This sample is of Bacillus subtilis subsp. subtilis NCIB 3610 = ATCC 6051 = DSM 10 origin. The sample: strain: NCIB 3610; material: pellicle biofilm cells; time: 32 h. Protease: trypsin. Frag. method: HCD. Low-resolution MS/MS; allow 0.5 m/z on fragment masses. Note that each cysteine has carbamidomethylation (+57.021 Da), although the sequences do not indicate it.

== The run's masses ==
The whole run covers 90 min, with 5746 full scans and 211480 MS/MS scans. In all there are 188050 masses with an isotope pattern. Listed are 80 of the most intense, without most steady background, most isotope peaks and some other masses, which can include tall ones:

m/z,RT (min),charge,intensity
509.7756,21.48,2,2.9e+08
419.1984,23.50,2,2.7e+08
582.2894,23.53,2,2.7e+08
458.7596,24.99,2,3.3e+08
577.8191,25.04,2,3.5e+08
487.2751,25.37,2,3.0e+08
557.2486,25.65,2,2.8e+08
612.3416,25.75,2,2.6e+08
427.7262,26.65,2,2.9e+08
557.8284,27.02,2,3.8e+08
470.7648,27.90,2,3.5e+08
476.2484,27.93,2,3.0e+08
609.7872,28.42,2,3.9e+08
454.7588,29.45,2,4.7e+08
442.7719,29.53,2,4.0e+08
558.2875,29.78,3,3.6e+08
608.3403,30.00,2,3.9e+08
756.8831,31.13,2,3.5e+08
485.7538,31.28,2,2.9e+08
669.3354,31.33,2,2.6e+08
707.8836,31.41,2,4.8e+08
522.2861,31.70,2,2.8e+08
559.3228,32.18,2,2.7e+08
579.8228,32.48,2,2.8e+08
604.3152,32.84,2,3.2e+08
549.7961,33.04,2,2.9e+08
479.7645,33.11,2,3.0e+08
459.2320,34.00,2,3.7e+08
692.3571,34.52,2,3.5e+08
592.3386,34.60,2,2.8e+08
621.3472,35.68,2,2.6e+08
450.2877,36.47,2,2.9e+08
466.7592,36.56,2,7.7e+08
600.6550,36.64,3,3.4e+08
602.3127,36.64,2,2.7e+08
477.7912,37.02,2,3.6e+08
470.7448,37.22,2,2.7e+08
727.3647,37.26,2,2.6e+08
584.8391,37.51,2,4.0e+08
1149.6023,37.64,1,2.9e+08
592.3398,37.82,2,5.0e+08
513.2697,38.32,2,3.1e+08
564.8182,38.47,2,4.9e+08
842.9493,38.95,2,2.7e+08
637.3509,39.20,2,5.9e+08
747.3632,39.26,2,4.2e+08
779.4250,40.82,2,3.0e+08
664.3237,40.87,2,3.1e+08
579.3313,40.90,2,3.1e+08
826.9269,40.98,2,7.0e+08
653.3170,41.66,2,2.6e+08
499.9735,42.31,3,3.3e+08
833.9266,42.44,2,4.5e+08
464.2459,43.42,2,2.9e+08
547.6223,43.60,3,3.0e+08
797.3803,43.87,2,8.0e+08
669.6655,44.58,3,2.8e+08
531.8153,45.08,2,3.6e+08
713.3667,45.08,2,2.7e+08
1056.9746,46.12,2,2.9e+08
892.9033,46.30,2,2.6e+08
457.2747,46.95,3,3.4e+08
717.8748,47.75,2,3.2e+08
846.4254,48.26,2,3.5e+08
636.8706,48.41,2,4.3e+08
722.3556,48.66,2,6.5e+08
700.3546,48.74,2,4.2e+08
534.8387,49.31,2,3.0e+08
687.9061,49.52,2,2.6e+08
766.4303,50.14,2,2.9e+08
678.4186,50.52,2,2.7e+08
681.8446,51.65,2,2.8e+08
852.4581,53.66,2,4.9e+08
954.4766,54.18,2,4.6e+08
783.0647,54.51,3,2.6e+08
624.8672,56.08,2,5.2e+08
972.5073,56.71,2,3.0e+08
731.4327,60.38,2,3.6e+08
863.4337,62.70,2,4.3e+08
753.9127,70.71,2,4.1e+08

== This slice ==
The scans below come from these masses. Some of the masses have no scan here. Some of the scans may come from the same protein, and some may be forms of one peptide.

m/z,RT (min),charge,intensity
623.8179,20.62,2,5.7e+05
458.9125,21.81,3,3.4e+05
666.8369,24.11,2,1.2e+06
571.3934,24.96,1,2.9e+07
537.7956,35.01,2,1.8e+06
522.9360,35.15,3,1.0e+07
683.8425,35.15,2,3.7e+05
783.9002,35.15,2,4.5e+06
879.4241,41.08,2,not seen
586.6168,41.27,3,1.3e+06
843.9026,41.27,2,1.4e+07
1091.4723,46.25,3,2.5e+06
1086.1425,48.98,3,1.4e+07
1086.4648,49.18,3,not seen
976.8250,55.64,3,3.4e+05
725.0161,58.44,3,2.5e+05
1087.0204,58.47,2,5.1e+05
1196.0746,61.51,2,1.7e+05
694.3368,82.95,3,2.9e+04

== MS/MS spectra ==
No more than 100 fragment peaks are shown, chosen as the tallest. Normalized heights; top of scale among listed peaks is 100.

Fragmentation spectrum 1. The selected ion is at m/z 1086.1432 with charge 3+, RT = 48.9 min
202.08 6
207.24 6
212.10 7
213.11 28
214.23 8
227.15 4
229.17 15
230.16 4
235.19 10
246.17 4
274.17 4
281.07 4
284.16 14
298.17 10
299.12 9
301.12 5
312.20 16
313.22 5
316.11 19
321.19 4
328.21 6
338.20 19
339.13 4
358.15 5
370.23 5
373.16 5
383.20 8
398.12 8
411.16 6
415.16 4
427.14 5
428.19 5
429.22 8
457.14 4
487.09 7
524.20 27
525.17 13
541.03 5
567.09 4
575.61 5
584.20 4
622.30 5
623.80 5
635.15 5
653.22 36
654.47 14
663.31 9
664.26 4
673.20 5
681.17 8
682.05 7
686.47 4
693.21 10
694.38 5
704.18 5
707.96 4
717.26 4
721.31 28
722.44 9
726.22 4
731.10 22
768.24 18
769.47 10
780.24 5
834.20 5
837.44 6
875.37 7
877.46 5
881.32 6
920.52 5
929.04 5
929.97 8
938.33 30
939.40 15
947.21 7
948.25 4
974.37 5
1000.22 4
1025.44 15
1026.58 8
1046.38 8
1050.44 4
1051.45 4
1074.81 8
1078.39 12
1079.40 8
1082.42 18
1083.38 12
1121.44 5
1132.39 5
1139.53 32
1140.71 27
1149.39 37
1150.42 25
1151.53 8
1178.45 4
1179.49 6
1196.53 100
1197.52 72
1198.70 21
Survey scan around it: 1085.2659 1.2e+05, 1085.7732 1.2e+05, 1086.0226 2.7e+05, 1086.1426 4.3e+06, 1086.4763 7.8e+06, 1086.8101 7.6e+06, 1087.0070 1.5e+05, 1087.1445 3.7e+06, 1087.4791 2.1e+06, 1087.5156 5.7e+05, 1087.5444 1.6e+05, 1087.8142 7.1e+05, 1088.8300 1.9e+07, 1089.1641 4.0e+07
Identified fragments: 316.11 (b_3), 338.20 (y_2), 373.16 (b_4), 487.09 (b_5), 524.20 (y_3), 584.20 (b_6), 653.22 (y_4), 681.17 (b_13^2), 693.21 (a_7), 704.18 (b_7-NH3), 721.31 (b_7), 722.44 (b_7 isotope), 731.10 (b_14^2), 768.24 (y_5), 837.44 (b_16^2), 881.32 (y_6), 938.33 (y_7), 939.40 (y_7 isotope), 1025.44 (y_8), 1026.58 (y_8 isotope), 1078.39 (b_10), 1079.40 (b_10 isotope), 1082.42 (y_9), 1083.38 (y_9 isotope), 1132.39 (b_11-NH3), 1139.53 (y_10), 1140.71 (y_10 isotope), 1149.39 (b_11), 1150.42 (b_11 isotope), 1178.45 (y_11-H2O), 1196.53 (y_11), 1197.52 (y_11 isotope)
Match: DAEGNPHPEMAPDVVNNSWGGGSGLDEWYR (99%)

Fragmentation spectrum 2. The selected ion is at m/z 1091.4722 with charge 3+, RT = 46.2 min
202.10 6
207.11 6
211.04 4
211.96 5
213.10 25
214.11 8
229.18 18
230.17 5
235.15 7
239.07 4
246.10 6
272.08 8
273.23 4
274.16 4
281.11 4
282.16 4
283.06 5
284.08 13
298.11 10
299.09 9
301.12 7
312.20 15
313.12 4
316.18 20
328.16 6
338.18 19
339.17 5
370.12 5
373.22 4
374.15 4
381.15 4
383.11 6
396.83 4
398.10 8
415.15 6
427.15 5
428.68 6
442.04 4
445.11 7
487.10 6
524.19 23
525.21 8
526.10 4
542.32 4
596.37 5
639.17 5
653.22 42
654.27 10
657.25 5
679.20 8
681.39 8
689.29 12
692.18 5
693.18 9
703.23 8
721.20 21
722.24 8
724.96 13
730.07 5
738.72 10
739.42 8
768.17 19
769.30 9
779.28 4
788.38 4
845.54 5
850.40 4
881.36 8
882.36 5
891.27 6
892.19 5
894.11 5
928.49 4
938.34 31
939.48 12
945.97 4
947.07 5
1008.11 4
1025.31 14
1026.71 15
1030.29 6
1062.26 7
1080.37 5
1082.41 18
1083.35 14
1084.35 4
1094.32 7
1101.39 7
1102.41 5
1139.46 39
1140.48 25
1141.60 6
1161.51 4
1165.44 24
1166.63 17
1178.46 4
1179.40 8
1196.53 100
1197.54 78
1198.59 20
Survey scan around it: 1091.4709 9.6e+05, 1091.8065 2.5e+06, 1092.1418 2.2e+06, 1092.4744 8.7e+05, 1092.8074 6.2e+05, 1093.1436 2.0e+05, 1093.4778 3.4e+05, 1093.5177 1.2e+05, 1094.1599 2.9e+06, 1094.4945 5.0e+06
Relative to scan 1, the neutral mass is about 15.99 Da heavier. Shared peaks include scan 1's y_3, y_4, y_5, y_6, y_7, y_8, y_9 and y_10. Moved by the same mass, divided by the ion's charge: scan 1's b_10 to 1094.32, b_11 to 1165.44, b_13^2 to 689.29, b_14^2 to 738.72.
Identified fragments: 298.11 (b_3-H2O), 316.18 (b_3), 338.18 (y_2), 487.10 (b_5), 524.19 (y_3), 525.21 (y_3 isotope), 653.22 (y_4), 654.27 (y_4 isotope), 689.29 (b_13^2), 703.23 (b_7-H2O), 721.20 (b_7), 722.24 (b_7 isotope), 738.72 (b_14^2), 768.17 (y_5), 769.30 (y_5 isotope), 788.38 (b_15^2), 881.36 (y_6), 882.36 (y_6 isotope), 938.34 (y_7), 939.48 (y_7 isotope), 945.97 (b_18^2), 1025.31 (y_8), 1082.41 (y_9), 1083.35 (y_9 isotope), 1094.32 (b_10), 1139.46 (y_10), 1140.48 (y_10 isotope), 1165.44 (b_11), 1166.63 (b_11 isotope), 1178.46 (y_11-H2O), 1179.40 (y_11-NH3), 1196.53 (y_11 or b_24^2)
Match: DAEGNPHPEM(ox)APDVVNNSWGGGSGLDEWYR (99%)

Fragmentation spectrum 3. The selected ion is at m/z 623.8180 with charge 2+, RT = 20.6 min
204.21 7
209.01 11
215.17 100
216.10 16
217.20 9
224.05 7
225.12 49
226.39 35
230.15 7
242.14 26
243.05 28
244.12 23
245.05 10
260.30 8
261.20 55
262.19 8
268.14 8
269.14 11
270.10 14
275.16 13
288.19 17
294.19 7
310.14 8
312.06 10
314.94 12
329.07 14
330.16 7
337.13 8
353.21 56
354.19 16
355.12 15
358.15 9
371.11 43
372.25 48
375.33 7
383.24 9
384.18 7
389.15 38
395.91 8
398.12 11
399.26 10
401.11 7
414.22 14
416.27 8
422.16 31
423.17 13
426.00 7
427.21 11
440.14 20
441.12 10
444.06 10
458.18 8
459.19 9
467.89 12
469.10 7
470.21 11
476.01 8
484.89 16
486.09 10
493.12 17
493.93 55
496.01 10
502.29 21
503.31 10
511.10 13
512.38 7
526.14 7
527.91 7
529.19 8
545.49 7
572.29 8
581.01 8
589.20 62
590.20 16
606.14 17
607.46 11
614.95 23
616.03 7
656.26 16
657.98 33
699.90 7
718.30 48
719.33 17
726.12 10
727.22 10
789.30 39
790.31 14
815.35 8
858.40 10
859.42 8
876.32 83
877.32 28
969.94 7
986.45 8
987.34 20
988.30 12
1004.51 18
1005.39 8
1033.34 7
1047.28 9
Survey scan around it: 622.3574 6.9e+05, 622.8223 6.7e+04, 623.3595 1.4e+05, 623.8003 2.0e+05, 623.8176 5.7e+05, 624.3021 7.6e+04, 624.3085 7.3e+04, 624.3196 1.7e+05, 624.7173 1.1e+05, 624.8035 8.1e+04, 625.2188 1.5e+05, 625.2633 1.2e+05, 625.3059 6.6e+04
Identified fragments: 215.17 (a_2), 225.12 (b_2-H2O), 243.05 (b_2), 261.20 (y_2), 371.11 (b_3), 389.15 (y_3), 440.14 (b_4-H2O), 458.18 (b_4), 502.29 (y_4), 511.10 (b_5-H2O), 529.19 (b_5), 572.29 (y_5-NH3), 589.20 (y_5), 590.20 (y_5 isotope), 614.95 (parent-H2O^2), 718.30 (y_6), 719.33 (y_6 isotope), 789.30 (y_7), 790.31 (y_7 isotope), 858.40 (b_8 or y_8-H2O), 876.32 (y_8), 877.32 (y_8 isotope), 1004.51 (y_9), 1005.39 (y_9 isotope)
Match: ELQSAESIQNK (99%)

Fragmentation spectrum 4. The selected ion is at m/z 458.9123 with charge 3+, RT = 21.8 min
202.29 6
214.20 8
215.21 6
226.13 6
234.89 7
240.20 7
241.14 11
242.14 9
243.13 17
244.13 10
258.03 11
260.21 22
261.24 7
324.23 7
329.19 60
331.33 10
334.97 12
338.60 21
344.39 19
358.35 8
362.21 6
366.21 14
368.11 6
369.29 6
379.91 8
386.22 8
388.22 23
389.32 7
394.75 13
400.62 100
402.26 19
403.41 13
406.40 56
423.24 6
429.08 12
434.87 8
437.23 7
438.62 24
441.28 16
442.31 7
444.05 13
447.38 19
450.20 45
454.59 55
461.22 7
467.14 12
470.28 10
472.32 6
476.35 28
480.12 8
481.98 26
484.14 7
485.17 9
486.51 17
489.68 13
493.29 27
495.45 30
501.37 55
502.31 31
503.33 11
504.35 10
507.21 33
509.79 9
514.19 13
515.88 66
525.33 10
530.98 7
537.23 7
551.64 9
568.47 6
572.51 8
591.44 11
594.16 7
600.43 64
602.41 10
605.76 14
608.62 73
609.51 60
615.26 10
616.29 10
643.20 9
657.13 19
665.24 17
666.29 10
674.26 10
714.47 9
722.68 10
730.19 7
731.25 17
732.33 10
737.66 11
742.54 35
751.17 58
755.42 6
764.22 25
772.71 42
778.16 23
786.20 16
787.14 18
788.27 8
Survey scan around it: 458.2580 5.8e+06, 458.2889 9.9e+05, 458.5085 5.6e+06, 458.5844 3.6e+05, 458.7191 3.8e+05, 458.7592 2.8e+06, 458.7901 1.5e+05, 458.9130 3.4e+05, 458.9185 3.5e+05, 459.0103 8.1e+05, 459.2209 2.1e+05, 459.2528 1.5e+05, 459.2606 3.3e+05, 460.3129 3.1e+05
Identified fragments: 240.20 (b_2-H2O), 258.03 (b_2), 329.19 (b_6^2), 437.23 (b_8^2)
Match: KELQSAESIQNK (55%)

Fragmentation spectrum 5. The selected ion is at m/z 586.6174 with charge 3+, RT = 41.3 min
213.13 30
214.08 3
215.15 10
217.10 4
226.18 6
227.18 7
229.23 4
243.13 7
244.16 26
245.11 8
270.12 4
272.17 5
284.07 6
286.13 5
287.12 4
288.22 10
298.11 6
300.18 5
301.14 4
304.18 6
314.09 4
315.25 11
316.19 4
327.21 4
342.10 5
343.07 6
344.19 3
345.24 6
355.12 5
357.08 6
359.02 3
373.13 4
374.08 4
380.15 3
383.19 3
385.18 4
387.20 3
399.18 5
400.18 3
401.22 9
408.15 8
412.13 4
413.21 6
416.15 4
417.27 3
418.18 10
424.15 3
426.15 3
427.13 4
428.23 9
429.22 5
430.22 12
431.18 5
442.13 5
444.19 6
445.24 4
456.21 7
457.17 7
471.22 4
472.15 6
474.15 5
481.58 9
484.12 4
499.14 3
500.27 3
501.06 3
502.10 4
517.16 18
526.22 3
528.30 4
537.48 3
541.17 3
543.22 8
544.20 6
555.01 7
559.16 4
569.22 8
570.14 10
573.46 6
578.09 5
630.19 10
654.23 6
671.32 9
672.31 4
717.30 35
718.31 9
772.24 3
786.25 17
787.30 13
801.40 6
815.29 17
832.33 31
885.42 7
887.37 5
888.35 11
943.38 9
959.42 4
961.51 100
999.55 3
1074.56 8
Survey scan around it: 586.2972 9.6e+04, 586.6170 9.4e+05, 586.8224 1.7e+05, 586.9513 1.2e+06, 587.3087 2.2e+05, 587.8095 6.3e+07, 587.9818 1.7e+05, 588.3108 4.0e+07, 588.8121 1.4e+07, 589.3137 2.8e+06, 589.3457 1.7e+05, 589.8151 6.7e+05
Identified fragments: 226.18 (y_2-H2O), 244.16 (y_2), 270.12 (b_3-H2O), 288.22 (b_3), 315.25 (y_3), 413.21 (y_4-NH3), 426.15 (b_5-H2O), 428.23 (b_8-H2O^2), 430.22 (y_4), 444.19 (b_5), 500.27 (y_9^2), 543.22 (y_5), 671.32 (y_6), 672.31 (y_6 isotope), 786.25 (y_7), 885.42 (y_8), 999.55 (y_9)
Match: ATDGVEWNVDQIDAPK (99%)

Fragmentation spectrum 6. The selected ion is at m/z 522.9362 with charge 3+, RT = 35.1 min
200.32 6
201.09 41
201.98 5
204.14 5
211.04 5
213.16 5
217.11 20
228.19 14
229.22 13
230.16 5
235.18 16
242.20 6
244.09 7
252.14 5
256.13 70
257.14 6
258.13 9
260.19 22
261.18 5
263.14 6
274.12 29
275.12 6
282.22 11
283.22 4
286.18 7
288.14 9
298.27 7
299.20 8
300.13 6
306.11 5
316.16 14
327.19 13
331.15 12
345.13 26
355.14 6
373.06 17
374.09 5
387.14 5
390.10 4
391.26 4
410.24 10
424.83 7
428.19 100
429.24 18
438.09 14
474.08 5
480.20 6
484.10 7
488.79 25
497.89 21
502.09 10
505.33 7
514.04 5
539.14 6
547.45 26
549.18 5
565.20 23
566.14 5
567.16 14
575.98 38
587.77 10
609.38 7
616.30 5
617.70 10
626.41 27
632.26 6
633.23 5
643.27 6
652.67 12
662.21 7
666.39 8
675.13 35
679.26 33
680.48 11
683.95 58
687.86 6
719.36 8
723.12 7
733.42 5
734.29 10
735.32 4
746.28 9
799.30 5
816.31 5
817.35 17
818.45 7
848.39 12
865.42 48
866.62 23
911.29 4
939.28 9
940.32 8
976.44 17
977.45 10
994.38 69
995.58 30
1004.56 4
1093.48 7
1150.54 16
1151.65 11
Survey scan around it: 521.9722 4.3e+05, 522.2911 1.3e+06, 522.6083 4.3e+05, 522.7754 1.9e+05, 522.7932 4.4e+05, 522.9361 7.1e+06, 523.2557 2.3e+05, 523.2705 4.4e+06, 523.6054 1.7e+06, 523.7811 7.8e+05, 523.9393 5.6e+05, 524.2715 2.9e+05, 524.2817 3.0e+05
Identified fragments: 201.09 (b_2), 260.19 (y_2), 288.14 (a_3), 316.16 (b_3), 331.15 (y_3), 410.24 (y_4-H2O), 428.19 (y_4), 429.24 (y_4 isotope), 474.08 (b_5), 488.79 (y_8-H2O^2), 497.89 (y_8^2), 547.45 (y_9^2), 565.20 (y_5), 566.14 (y_5 isotope), 575.98 (y_10^2), 626.41 (y_11^2), 679.26 (y_6), 683.95 (y_12^2), 848.39 (y_7-NH3), 865.42 (y_7), 976.44 (y_8-H2O), 977.45 (y_8-H2O isotope), 994.38 (y_8), 995.58 (y_8 isotope), 1093.48 (y_9), 1150.54 (y_10), 1151.65 (y_10 isotope)
Match: SIDTGVEWNHPALK (99%)

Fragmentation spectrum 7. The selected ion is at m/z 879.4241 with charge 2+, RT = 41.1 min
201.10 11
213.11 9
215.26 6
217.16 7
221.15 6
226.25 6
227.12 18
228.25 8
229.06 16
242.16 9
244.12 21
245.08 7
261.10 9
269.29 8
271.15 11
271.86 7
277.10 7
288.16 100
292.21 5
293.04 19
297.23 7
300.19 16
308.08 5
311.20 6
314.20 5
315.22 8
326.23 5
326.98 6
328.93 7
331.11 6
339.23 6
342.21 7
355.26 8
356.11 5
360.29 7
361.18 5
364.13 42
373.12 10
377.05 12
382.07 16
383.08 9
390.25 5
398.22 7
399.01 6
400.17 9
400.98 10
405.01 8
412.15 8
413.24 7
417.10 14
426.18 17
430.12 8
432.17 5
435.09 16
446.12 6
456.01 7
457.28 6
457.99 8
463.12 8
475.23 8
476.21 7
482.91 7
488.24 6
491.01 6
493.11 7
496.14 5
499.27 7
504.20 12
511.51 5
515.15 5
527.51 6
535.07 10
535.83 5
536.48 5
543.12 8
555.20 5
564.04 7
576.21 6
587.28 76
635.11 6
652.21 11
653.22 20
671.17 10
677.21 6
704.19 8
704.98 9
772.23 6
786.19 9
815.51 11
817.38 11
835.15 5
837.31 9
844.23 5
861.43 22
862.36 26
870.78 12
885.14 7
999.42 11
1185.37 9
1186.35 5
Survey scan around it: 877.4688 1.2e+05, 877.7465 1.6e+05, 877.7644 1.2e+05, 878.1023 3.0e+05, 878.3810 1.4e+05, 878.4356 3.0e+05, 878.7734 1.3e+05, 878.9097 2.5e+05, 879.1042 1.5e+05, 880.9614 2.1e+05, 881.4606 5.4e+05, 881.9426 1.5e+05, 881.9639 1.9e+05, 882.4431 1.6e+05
Same neutral mass as scan 5, in a different charge state and at about the same time. Recurring here: that scan's b_3, y_2, y_3, y_4, y_5, y_6, y_7 and y_9.
Identified fragments: 227.12 (y_2-NH3), 244.12 (y_2), 288.16 (b_3), 297.23 (y_3-H2O), 315.22 (y_3), 326.98 (b_4-H2O), 412.15 (y_4-H2O), 426.18 (b_5-H2O), 430.12 (y_4), 543.12 (y_5), 555.20 (b_6-H2O), 671.17 (y_6), 786.19 (y_7), 999.42 (y_9), 1185.37 (y_10), 1186.35 (y_10 isotope)
Match: ATDGVEWNVDQIDAPK (99%)

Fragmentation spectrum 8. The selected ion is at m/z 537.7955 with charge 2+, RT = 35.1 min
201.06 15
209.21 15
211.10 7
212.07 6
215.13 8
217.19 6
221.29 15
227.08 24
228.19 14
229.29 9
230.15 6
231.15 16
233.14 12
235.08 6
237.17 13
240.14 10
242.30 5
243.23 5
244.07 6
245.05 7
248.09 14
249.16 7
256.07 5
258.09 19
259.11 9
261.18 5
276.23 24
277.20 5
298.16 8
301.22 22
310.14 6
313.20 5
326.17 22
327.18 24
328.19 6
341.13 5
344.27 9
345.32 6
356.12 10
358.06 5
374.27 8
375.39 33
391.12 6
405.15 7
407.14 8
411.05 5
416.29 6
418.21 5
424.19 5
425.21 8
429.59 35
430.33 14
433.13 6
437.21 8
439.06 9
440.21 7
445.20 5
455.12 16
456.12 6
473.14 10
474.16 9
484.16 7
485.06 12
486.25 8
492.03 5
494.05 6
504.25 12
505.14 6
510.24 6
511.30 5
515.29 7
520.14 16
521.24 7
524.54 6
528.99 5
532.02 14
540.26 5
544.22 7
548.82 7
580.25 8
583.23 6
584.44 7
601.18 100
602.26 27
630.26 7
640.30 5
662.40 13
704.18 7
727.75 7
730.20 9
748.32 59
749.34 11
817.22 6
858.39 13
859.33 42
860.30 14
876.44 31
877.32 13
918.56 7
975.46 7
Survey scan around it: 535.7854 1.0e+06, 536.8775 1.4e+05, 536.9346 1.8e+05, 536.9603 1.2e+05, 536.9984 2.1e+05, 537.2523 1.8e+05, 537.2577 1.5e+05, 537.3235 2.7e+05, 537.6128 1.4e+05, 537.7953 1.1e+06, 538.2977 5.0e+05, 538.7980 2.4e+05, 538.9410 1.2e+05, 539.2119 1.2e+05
Identified fragments: 258.09 (y_2-H2O), 276.23 (y_2), 301.22 (y_5^2), 310.14 (b_3-NH3), 327.18 (b_3), 375.39 (y_3), 504.25 (y_4), 583.23 (y_5-H2O), 601.18 (y_5), 602.26 (y_5 isotope), 748.32 (y_6), 749.34 (y_6 isotope), 858.39 (y_7-H2O), 876.44 (y_7), 877.32 (y_7 isotope), 975.46 (y_8)
Match: VVQFPEVEK (99%)

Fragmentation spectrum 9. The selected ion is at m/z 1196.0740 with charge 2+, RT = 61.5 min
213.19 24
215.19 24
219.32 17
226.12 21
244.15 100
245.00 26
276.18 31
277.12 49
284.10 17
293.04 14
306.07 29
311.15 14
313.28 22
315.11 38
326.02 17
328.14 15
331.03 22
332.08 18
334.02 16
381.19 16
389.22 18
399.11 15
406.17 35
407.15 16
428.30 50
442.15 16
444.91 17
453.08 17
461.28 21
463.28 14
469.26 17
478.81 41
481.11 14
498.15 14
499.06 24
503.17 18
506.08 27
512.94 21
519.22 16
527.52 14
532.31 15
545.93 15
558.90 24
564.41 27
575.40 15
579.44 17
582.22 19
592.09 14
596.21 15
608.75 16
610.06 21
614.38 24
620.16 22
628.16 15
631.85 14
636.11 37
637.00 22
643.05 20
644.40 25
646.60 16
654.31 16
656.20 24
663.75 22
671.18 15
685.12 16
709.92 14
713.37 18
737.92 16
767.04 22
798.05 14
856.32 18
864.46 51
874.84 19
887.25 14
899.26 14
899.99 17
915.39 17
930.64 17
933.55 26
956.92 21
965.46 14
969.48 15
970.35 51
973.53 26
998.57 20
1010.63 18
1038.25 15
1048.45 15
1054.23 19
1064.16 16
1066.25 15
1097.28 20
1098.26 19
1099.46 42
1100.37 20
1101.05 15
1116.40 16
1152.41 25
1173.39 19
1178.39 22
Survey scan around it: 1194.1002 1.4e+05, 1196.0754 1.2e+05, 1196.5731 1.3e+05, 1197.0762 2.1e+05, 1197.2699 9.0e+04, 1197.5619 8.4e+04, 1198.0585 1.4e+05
Identified fragments: 226.12 (y_2-H2O), 244.15 (y_2), 306.07 (b_3), 315.11 (y_3), 428.30 (y_4), 636.11 (a_7), 713.37 (y_6), 864.46 (y_16^2), 899.26 (y_8), 970.35 (y_9), 1066.25 (b_11), 1099.46 (y_10), 1100.37 (y_10 isotope)
Match: AFSEDGGTDADILEAGEWVLAPK (99%)

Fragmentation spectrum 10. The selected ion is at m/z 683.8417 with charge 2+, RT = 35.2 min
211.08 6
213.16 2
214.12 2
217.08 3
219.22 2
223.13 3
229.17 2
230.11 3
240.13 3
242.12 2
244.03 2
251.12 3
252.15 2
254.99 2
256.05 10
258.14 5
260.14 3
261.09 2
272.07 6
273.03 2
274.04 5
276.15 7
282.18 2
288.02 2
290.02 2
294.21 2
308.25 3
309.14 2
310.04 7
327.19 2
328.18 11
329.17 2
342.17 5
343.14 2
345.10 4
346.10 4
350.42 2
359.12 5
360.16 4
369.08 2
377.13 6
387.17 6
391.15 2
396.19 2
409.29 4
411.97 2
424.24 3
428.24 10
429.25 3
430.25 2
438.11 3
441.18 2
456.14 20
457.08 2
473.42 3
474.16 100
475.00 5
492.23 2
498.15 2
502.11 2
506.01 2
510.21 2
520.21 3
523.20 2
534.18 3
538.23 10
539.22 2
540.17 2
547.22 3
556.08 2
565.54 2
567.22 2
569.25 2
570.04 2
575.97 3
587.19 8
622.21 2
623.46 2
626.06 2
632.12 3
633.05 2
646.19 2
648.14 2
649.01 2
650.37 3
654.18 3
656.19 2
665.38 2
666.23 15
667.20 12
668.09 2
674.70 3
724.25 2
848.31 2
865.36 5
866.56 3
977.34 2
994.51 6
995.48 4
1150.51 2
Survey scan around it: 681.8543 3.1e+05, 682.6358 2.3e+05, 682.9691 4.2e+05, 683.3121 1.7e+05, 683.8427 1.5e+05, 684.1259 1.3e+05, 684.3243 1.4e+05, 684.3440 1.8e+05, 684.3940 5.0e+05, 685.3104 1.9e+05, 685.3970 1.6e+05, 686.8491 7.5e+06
Against scan 6, the neutral mass is about 200.12 Da lighter. The two peak together, so the shorter may have broken off the longer in the ion source. Recurring here: that scan's y_2, y_4, y_7, y_8 and y_10. Shifted by that mass: that scan's b_5 to 274.04 (b_3 here).
Identified fragments: 217.08 (b_2), 256.05 (b_3-H2O), 260.14 (y_2), 274.04 (b_3), 345.10 (a_4), 428.24 (y_4), 429.25 (y_4 isotope), 474.16 (a_5), 538.23 (y_9-H2O^2), 865.36 (y_7), 866.56 (y_7 isotope), 994.51 (y_8), 995.48 (y_8 isotope), 1150.51 (y_10)
Match: DTGVEWNHPALK (85%)

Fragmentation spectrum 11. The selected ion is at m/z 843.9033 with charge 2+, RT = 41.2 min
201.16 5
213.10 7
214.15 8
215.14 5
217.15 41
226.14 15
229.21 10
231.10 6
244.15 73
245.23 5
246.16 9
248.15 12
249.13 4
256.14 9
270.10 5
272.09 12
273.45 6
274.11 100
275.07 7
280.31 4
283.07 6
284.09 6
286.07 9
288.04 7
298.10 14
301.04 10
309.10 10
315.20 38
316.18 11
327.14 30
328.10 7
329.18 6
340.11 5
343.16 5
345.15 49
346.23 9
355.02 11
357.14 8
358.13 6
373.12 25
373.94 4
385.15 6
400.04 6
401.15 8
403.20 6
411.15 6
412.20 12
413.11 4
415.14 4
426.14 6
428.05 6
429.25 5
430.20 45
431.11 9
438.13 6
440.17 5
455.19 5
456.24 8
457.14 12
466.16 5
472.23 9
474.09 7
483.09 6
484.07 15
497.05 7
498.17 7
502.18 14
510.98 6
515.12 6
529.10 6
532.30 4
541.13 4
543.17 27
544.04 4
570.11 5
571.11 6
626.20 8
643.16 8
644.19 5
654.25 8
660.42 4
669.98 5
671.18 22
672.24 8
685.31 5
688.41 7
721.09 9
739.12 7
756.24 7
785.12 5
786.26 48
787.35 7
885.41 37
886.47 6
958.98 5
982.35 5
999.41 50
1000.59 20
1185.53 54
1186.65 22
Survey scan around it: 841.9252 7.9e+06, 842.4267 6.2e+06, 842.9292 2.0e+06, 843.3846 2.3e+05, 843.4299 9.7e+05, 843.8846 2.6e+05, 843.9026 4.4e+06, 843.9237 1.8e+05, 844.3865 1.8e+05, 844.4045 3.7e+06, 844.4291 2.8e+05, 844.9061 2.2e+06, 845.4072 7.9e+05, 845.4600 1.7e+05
Relative to scan 5, this peptide measures about 71.04 Da lighter. The peaks in common include scan 5's y_2, y_3, y_4, y_5, y_7, y_8 and y_9. Moved by the same mass: that scan's b_3 to 217.15 (b_2 here), b_5 to 373.12 (b_4 here).
Identified fragments: 217.15 (b_2), 226.14 (y_2-H2O), 244.15 (y_2), 246.16 (a_3), 256.14 (b_3-H2O), 274.11 (b_3), 298.10 (y_3-NH3), 315.20 (y_3), 345.15 (a_4), 355.02 (b_4-H2O), 373.12 (b_4), 373.94 (b_4 isotope), 412.20 (y_4-H2O), 430.20 (y_4), 431.11 (y_4 isotope), 474.09 (a_5), 484.07 (b_5-H2O), 502.18 (b_5), 543.17 (y_5), 544.04 (y_5 isotope), 671.18 (y_6 or b_6-NH3), 786.26 (y_7), 787.35 (y_7 isotope), 885.41 (y_8), 886.47 (y_8 isotope), 999.41 (y_9), 1000.59 (y_9 isotope), 1185.53 (y_10), 1186.65 (y_10 isotope)
Match: TDGVEWNVDQIDAPK (99%)

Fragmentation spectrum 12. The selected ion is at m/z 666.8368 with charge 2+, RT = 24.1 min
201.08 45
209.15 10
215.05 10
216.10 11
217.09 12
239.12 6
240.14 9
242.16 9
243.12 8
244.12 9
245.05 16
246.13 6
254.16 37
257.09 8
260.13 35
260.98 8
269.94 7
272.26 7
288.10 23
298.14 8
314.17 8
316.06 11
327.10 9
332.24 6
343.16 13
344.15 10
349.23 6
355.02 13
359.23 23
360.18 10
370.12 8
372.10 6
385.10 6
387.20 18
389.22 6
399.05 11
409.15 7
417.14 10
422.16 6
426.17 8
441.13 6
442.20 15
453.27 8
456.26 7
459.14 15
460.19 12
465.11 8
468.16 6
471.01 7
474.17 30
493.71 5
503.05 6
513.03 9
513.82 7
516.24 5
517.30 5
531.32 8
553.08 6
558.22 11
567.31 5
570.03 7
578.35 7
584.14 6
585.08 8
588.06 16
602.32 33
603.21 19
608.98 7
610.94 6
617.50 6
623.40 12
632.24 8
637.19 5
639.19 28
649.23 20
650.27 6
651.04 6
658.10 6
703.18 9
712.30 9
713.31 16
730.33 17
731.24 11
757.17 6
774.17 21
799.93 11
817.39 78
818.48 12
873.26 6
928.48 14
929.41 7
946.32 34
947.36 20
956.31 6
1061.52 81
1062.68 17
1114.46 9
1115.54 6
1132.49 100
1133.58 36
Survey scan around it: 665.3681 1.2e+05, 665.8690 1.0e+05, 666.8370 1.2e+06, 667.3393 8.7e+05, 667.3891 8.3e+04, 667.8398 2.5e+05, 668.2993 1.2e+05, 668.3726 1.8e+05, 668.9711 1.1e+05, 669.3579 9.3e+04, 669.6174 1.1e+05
Identified fragments: 201.08 (b_2), 242.16 (y_2-H2O), 244.12 (a_3), 254.16 (b_3-H2O), 260.13 (y_2), 272.26 (b_3), 359.23 (y_3), 387.20 (b_4), 409.15 (y_7^2), 456.26 (y_4-H2O), 474.17 (y_4), 516.24 (b_5), 531.32 (y_9^2), 602.32 (y_5), 713.31 (b_7-H2O or y_6-NH3), 730.33 (y_6), 817.39 (y_7), 818.48 (y_7 isotope), 946.32 (y_8), 947.36 (y_8 isotope), 956.31 (b_9-H2O), 1061.52 (y_9), 1062.68 (y_9 isotope), 1114.46 (y_10-H2O), 1132.49 (y_10), 1133.58 (y_10 isotope)
Match: VTADESQQDVLK (99%)

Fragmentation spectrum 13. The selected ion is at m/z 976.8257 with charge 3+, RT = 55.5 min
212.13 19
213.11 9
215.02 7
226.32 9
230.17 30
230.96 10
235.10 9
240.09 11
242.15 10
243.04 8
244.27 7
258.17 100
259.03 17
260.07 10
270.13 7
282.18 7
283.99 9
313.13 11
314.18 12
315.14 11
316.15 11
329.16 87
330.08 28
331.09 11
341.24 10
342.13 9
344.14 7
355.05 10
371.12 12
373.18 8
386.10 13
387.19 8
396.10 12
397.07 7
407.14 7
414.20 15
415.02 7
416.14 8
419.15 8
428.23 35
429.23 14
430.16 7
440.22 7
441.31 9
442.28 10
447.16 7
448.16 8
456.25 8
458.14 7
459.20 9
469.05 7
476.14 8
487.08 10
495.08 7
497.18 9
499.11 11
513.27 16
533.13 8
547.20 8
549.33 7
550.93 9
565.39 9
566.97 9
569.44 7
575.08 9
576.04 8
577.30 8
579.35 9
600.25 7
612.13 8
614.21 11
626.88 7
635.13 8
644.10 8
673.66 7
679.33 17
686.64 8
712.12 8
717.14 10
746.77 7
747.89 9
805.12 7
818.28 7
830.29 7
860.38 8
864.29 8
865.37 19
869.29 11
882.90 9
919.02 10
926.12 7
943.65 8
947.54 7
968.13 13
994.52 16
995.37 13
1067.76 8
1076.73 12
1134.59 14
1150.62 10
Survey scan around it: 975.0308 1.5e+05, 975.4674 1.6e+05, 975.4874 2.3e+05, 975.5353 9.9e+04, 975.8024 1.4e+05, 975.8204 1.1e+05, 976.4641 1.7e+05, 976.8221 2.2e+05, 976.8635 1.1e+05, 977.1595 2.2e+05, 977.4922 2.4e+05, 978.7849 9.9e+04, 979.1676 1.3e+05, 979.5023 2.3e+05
Relative to scan 6, this peptide measures about 1361.67 Da heavier. Shared peaks include scan 6's y_4, y_5, y_6, y_7, y_8 and y_10.
Identified fragments: 230.17 (a_2), 240.09 (b_2-H2O), 242.15 (y_2-H2O), 258.17 (b_2), 313.13 (y_3-H2O), 314.18 (y_3-NH3), 329.16 (b_3), 428.23 (y_4), 442.28 (b_4), 499.11 (b_5), 565.39 (y_5), 679.33 (y_6), 865.37 (y_7), 869.29 (y_16^2), 968.13 (b_20^2), 994.52 (y_8), 1076.73 (y_21^2), 1150.62 (y_10)
Match: AWALGYDGTGTVVASIDTGVEWNHPALK (99%)

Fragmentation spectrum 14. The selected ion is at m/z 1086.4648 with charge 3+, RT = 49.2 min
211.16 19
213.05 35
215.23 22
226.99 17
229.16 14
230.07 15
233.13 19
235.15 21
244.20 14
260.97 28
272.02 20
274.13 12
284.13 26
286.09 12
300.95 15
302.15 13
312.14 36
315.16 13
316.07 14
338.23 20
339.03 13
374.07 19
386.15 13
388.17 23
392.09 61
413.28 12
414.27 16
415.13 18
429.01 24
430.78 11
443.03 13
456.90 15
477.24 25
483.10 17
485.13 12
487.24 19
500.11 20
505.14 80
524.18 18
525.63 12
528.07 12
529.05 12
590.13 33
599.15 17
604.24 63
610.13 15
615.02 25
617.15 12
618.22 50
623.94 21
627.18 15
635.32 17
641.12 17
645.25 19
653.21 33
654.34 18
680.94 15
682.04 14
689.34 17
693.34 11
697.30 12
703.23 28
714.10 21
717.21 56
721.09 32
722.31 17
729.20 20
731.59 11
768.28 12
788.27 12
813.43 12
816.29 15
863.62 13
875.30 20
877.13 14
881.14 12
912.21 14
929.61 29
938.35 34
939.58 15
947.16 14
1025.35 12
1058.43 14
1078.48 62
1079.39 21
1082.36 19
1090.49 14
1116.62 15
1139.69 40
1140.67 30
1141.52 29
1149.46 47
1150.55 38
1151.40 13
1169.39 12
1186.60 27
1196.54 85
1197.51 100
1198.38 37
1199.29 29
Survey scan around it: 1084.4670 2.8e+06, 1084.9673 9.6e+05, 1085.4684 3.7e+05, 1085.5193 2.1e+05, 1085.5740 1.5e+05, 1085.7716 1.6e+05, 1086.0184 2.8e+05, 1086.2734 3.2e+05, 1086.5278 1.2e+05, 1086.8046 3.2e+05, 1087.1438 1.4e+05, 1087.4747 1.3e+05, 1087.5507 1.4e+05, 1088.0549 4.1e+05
Identified fragments: 316.07 (b_3), 338.23 (y_2), 487.24 (b_5), 524.18 (y_3), 623.94 (b_12^2), 635.32 (y_4-H2O), 653.21 (y_4), 654.34 (y_4 isotope), 703.23 (b_7-H2O), 721.09 (b_7), 768.28 (y_5), 938.35 (y_7 or b_18^2), 1025.35 (y_8), 1078.48 (b_10), 1079.39 (b_10 isotope), 1082.36 (y_9), 1090.49 (y_20^2), 1139.69 (y_10), 1140.67 (y_10 isotope), 1149.46 (b_11), 1150.55 (b_11 isotope), 1196.54 (y_11)
Match: DAEGNPHPEMAPDVVN(deam)NSWGGGSGLDEWYR (45%) / DAEGNPHPEMAPDVVNN(deam)SWGGGSGLDEWYR (40%)
The fragments leave the site open.

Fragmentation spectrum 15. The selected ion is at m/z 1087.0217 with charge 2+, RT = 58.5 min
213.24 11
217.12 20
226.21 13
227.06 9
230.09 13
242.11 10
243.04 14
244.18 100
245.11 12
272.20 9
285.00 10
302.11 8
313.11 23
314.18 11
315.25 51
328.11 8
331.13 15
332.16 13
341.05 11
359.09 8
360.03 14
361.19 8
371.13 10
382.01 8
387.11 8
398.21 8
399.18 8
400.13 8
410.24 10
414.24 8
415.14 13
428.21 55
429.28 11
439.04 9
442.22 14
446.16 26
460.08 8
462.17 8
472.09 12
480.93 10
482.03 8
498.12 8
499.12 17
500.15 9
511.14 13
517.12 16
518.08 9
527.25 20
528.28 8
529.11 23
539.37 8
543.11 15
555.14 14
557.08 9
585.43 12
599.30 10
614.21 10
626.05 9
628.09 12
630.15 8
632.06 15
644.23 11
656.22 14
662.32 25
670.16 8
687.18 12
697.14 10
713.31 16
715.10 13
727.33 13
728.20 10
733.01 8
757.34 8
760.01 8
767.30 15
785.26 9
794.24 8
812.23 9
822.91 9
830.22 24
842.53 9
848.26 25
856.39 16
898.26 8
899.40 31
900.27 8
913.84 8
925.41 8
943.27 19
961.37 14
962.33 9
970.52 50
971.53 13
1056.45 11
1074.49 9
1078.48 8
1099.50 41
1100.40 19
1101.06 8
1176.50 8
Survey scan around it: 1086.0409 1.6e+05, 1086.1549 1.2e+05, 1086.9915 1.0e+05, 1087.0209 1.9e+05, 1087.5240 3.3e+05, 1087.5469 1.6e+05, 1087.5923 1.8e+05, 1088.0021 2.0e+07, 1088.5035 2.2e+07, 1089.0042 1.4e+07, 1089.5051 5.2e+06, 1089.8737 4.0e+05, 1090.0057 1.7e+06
Against scan 9, this peptide measures about 218.10 Da lighter. Recurring here: scan 9's y_2, y_3, y_4, y_6, y_8, y_9 and y_10. Shifted by that mass: scan 9's b_11 to 848.26 (b_9 here).
Identified fragments: 217.12 (b_2), 226.21 (y_2-H2O), 244.18 (y_2), 315.25 (y_3), 371.13 (b_4-H2O), 410.24 (y_4-H2O), 428.21 (y_4), 429.28 (y_4 isotope), 446.16 (b_5), 527.25 (y_5), 528.28 (y_5 isotope), 529.11 (b_6-H2O), 644.23 (b_7-H2O), 662.32 (b_7), 713.31 (y_6), 715.10 (b_8-H2O), 830.22 (b_9-H2O), 842.53 (y_7), 848.26 (b_9), 899.40 (y_8), 900.27 (y_8 isotope), 943.27 (b_10-H2O), 961.37 (b_10), 962.33 (b_10 isotope), 970.52 (y_9), 971.53 (y_9 isotope), 1056.45 (b_11-H2O), 1074.49 (b_11), 1099.50 (y_10), 1100.40 (y_10 isotope)
Match: SEDGGTDADILEAGEWVLAPK (99%)

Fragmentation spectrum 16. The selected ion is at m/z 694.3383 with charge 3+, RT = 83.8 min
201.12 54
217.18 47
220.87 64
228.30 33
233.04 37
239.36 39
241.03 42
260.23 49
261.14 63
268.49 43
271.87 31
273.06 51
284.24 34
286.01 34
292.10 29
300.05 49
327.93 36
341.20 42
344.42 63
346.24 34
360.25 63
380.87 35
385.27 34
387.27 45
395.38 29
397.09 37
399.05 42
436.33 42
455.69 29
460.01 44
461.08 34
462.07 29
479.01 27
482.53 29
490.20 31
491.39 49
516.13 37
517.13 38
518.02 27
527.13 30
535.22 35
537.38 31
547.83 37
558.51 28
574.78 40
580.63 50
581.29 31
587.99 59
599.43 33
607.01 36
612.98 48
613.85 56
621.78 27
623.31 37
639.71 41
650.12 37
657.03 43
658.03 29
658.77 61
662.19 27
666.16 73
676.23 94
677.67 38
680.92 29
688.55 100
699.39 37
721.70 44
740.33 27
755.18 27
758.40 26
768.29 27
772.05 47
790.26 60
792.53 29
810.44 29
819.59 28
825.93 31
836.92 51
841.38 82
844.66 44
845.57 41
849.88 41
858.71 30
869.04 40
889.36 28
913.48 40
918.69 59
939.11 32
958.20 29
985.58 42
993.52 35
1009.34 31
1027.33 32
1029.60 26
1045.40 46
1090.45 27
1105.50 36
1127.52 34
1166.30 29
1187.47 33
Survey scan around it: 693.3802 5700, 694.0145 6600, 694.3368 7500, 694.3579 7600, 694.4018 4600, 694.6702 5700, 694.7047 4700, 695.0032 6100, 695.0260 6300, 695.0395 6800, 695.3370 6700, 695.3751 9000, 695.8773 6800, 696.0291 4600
Identified fragments: nothing assigned
Match: unidentified

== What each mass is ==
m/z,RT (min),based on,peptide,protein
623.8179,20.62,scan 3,ELQSAESIQNK,bpr
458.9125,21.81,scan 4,KELQSAESIQNK (uncertain),"bpr, if the peptide is right"
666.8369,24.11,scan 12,VTADESQQDVLK,bpr
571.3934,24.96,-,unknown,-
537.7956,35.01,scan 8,VVQFPEVEK,bpr
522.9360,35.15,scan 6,SIDTGVEWNHPALK,bpr
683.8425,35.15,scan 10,DTGVEWNHPALK,bpr
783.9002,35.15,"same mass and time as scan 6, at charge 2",SIDTGVEWNHPALK,bpr
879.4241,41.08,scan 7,ATDGVEWNVDQIDAPK,bpr
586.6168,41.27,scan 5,ATDGVEWNVDQIDAPK,bpr
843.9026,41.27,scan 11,TDGVEWNVDQIDAPK,bpr
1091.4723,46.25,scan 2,DAEGNPHPEM(ox)APDVVNNSWGGGSGLDEWYR,bpr
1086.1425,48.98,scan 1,DAEGNPHPEMAPDVVNNSWGGGSGLDEWYR,bpr
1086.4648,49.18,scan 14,DAEGNPHPEMAPDVVN(deam)NSWGGGSGLDEWYR (site uncertain),bpr
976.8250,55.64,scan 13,AWALGYDGTGTVVASIDTGVEWNHPALK,bpr
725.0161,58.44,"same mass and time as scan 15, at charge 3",SEDGGTDADILEAGEWVLAPK,bpr
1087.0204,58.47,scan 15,SEDGGTDADILEAGEWVLAPK,bpr
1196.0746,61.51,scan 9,AFSEDGGTDADILEAGEWVLAPK,bpr
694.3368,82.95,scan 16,unknown,-

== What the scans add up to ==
- Scans 1, 2, 3, 5, 6, 7, 8, 9, 10, 11, 12, 13, 14 and 15: 11 peptides of Bacillopeptidase F (bpr, P16397). These scans cover residues 42-52, 114-125, 160-168, 195-238 and 306-358 of its 1433 residues. Scan 4 may belong here too.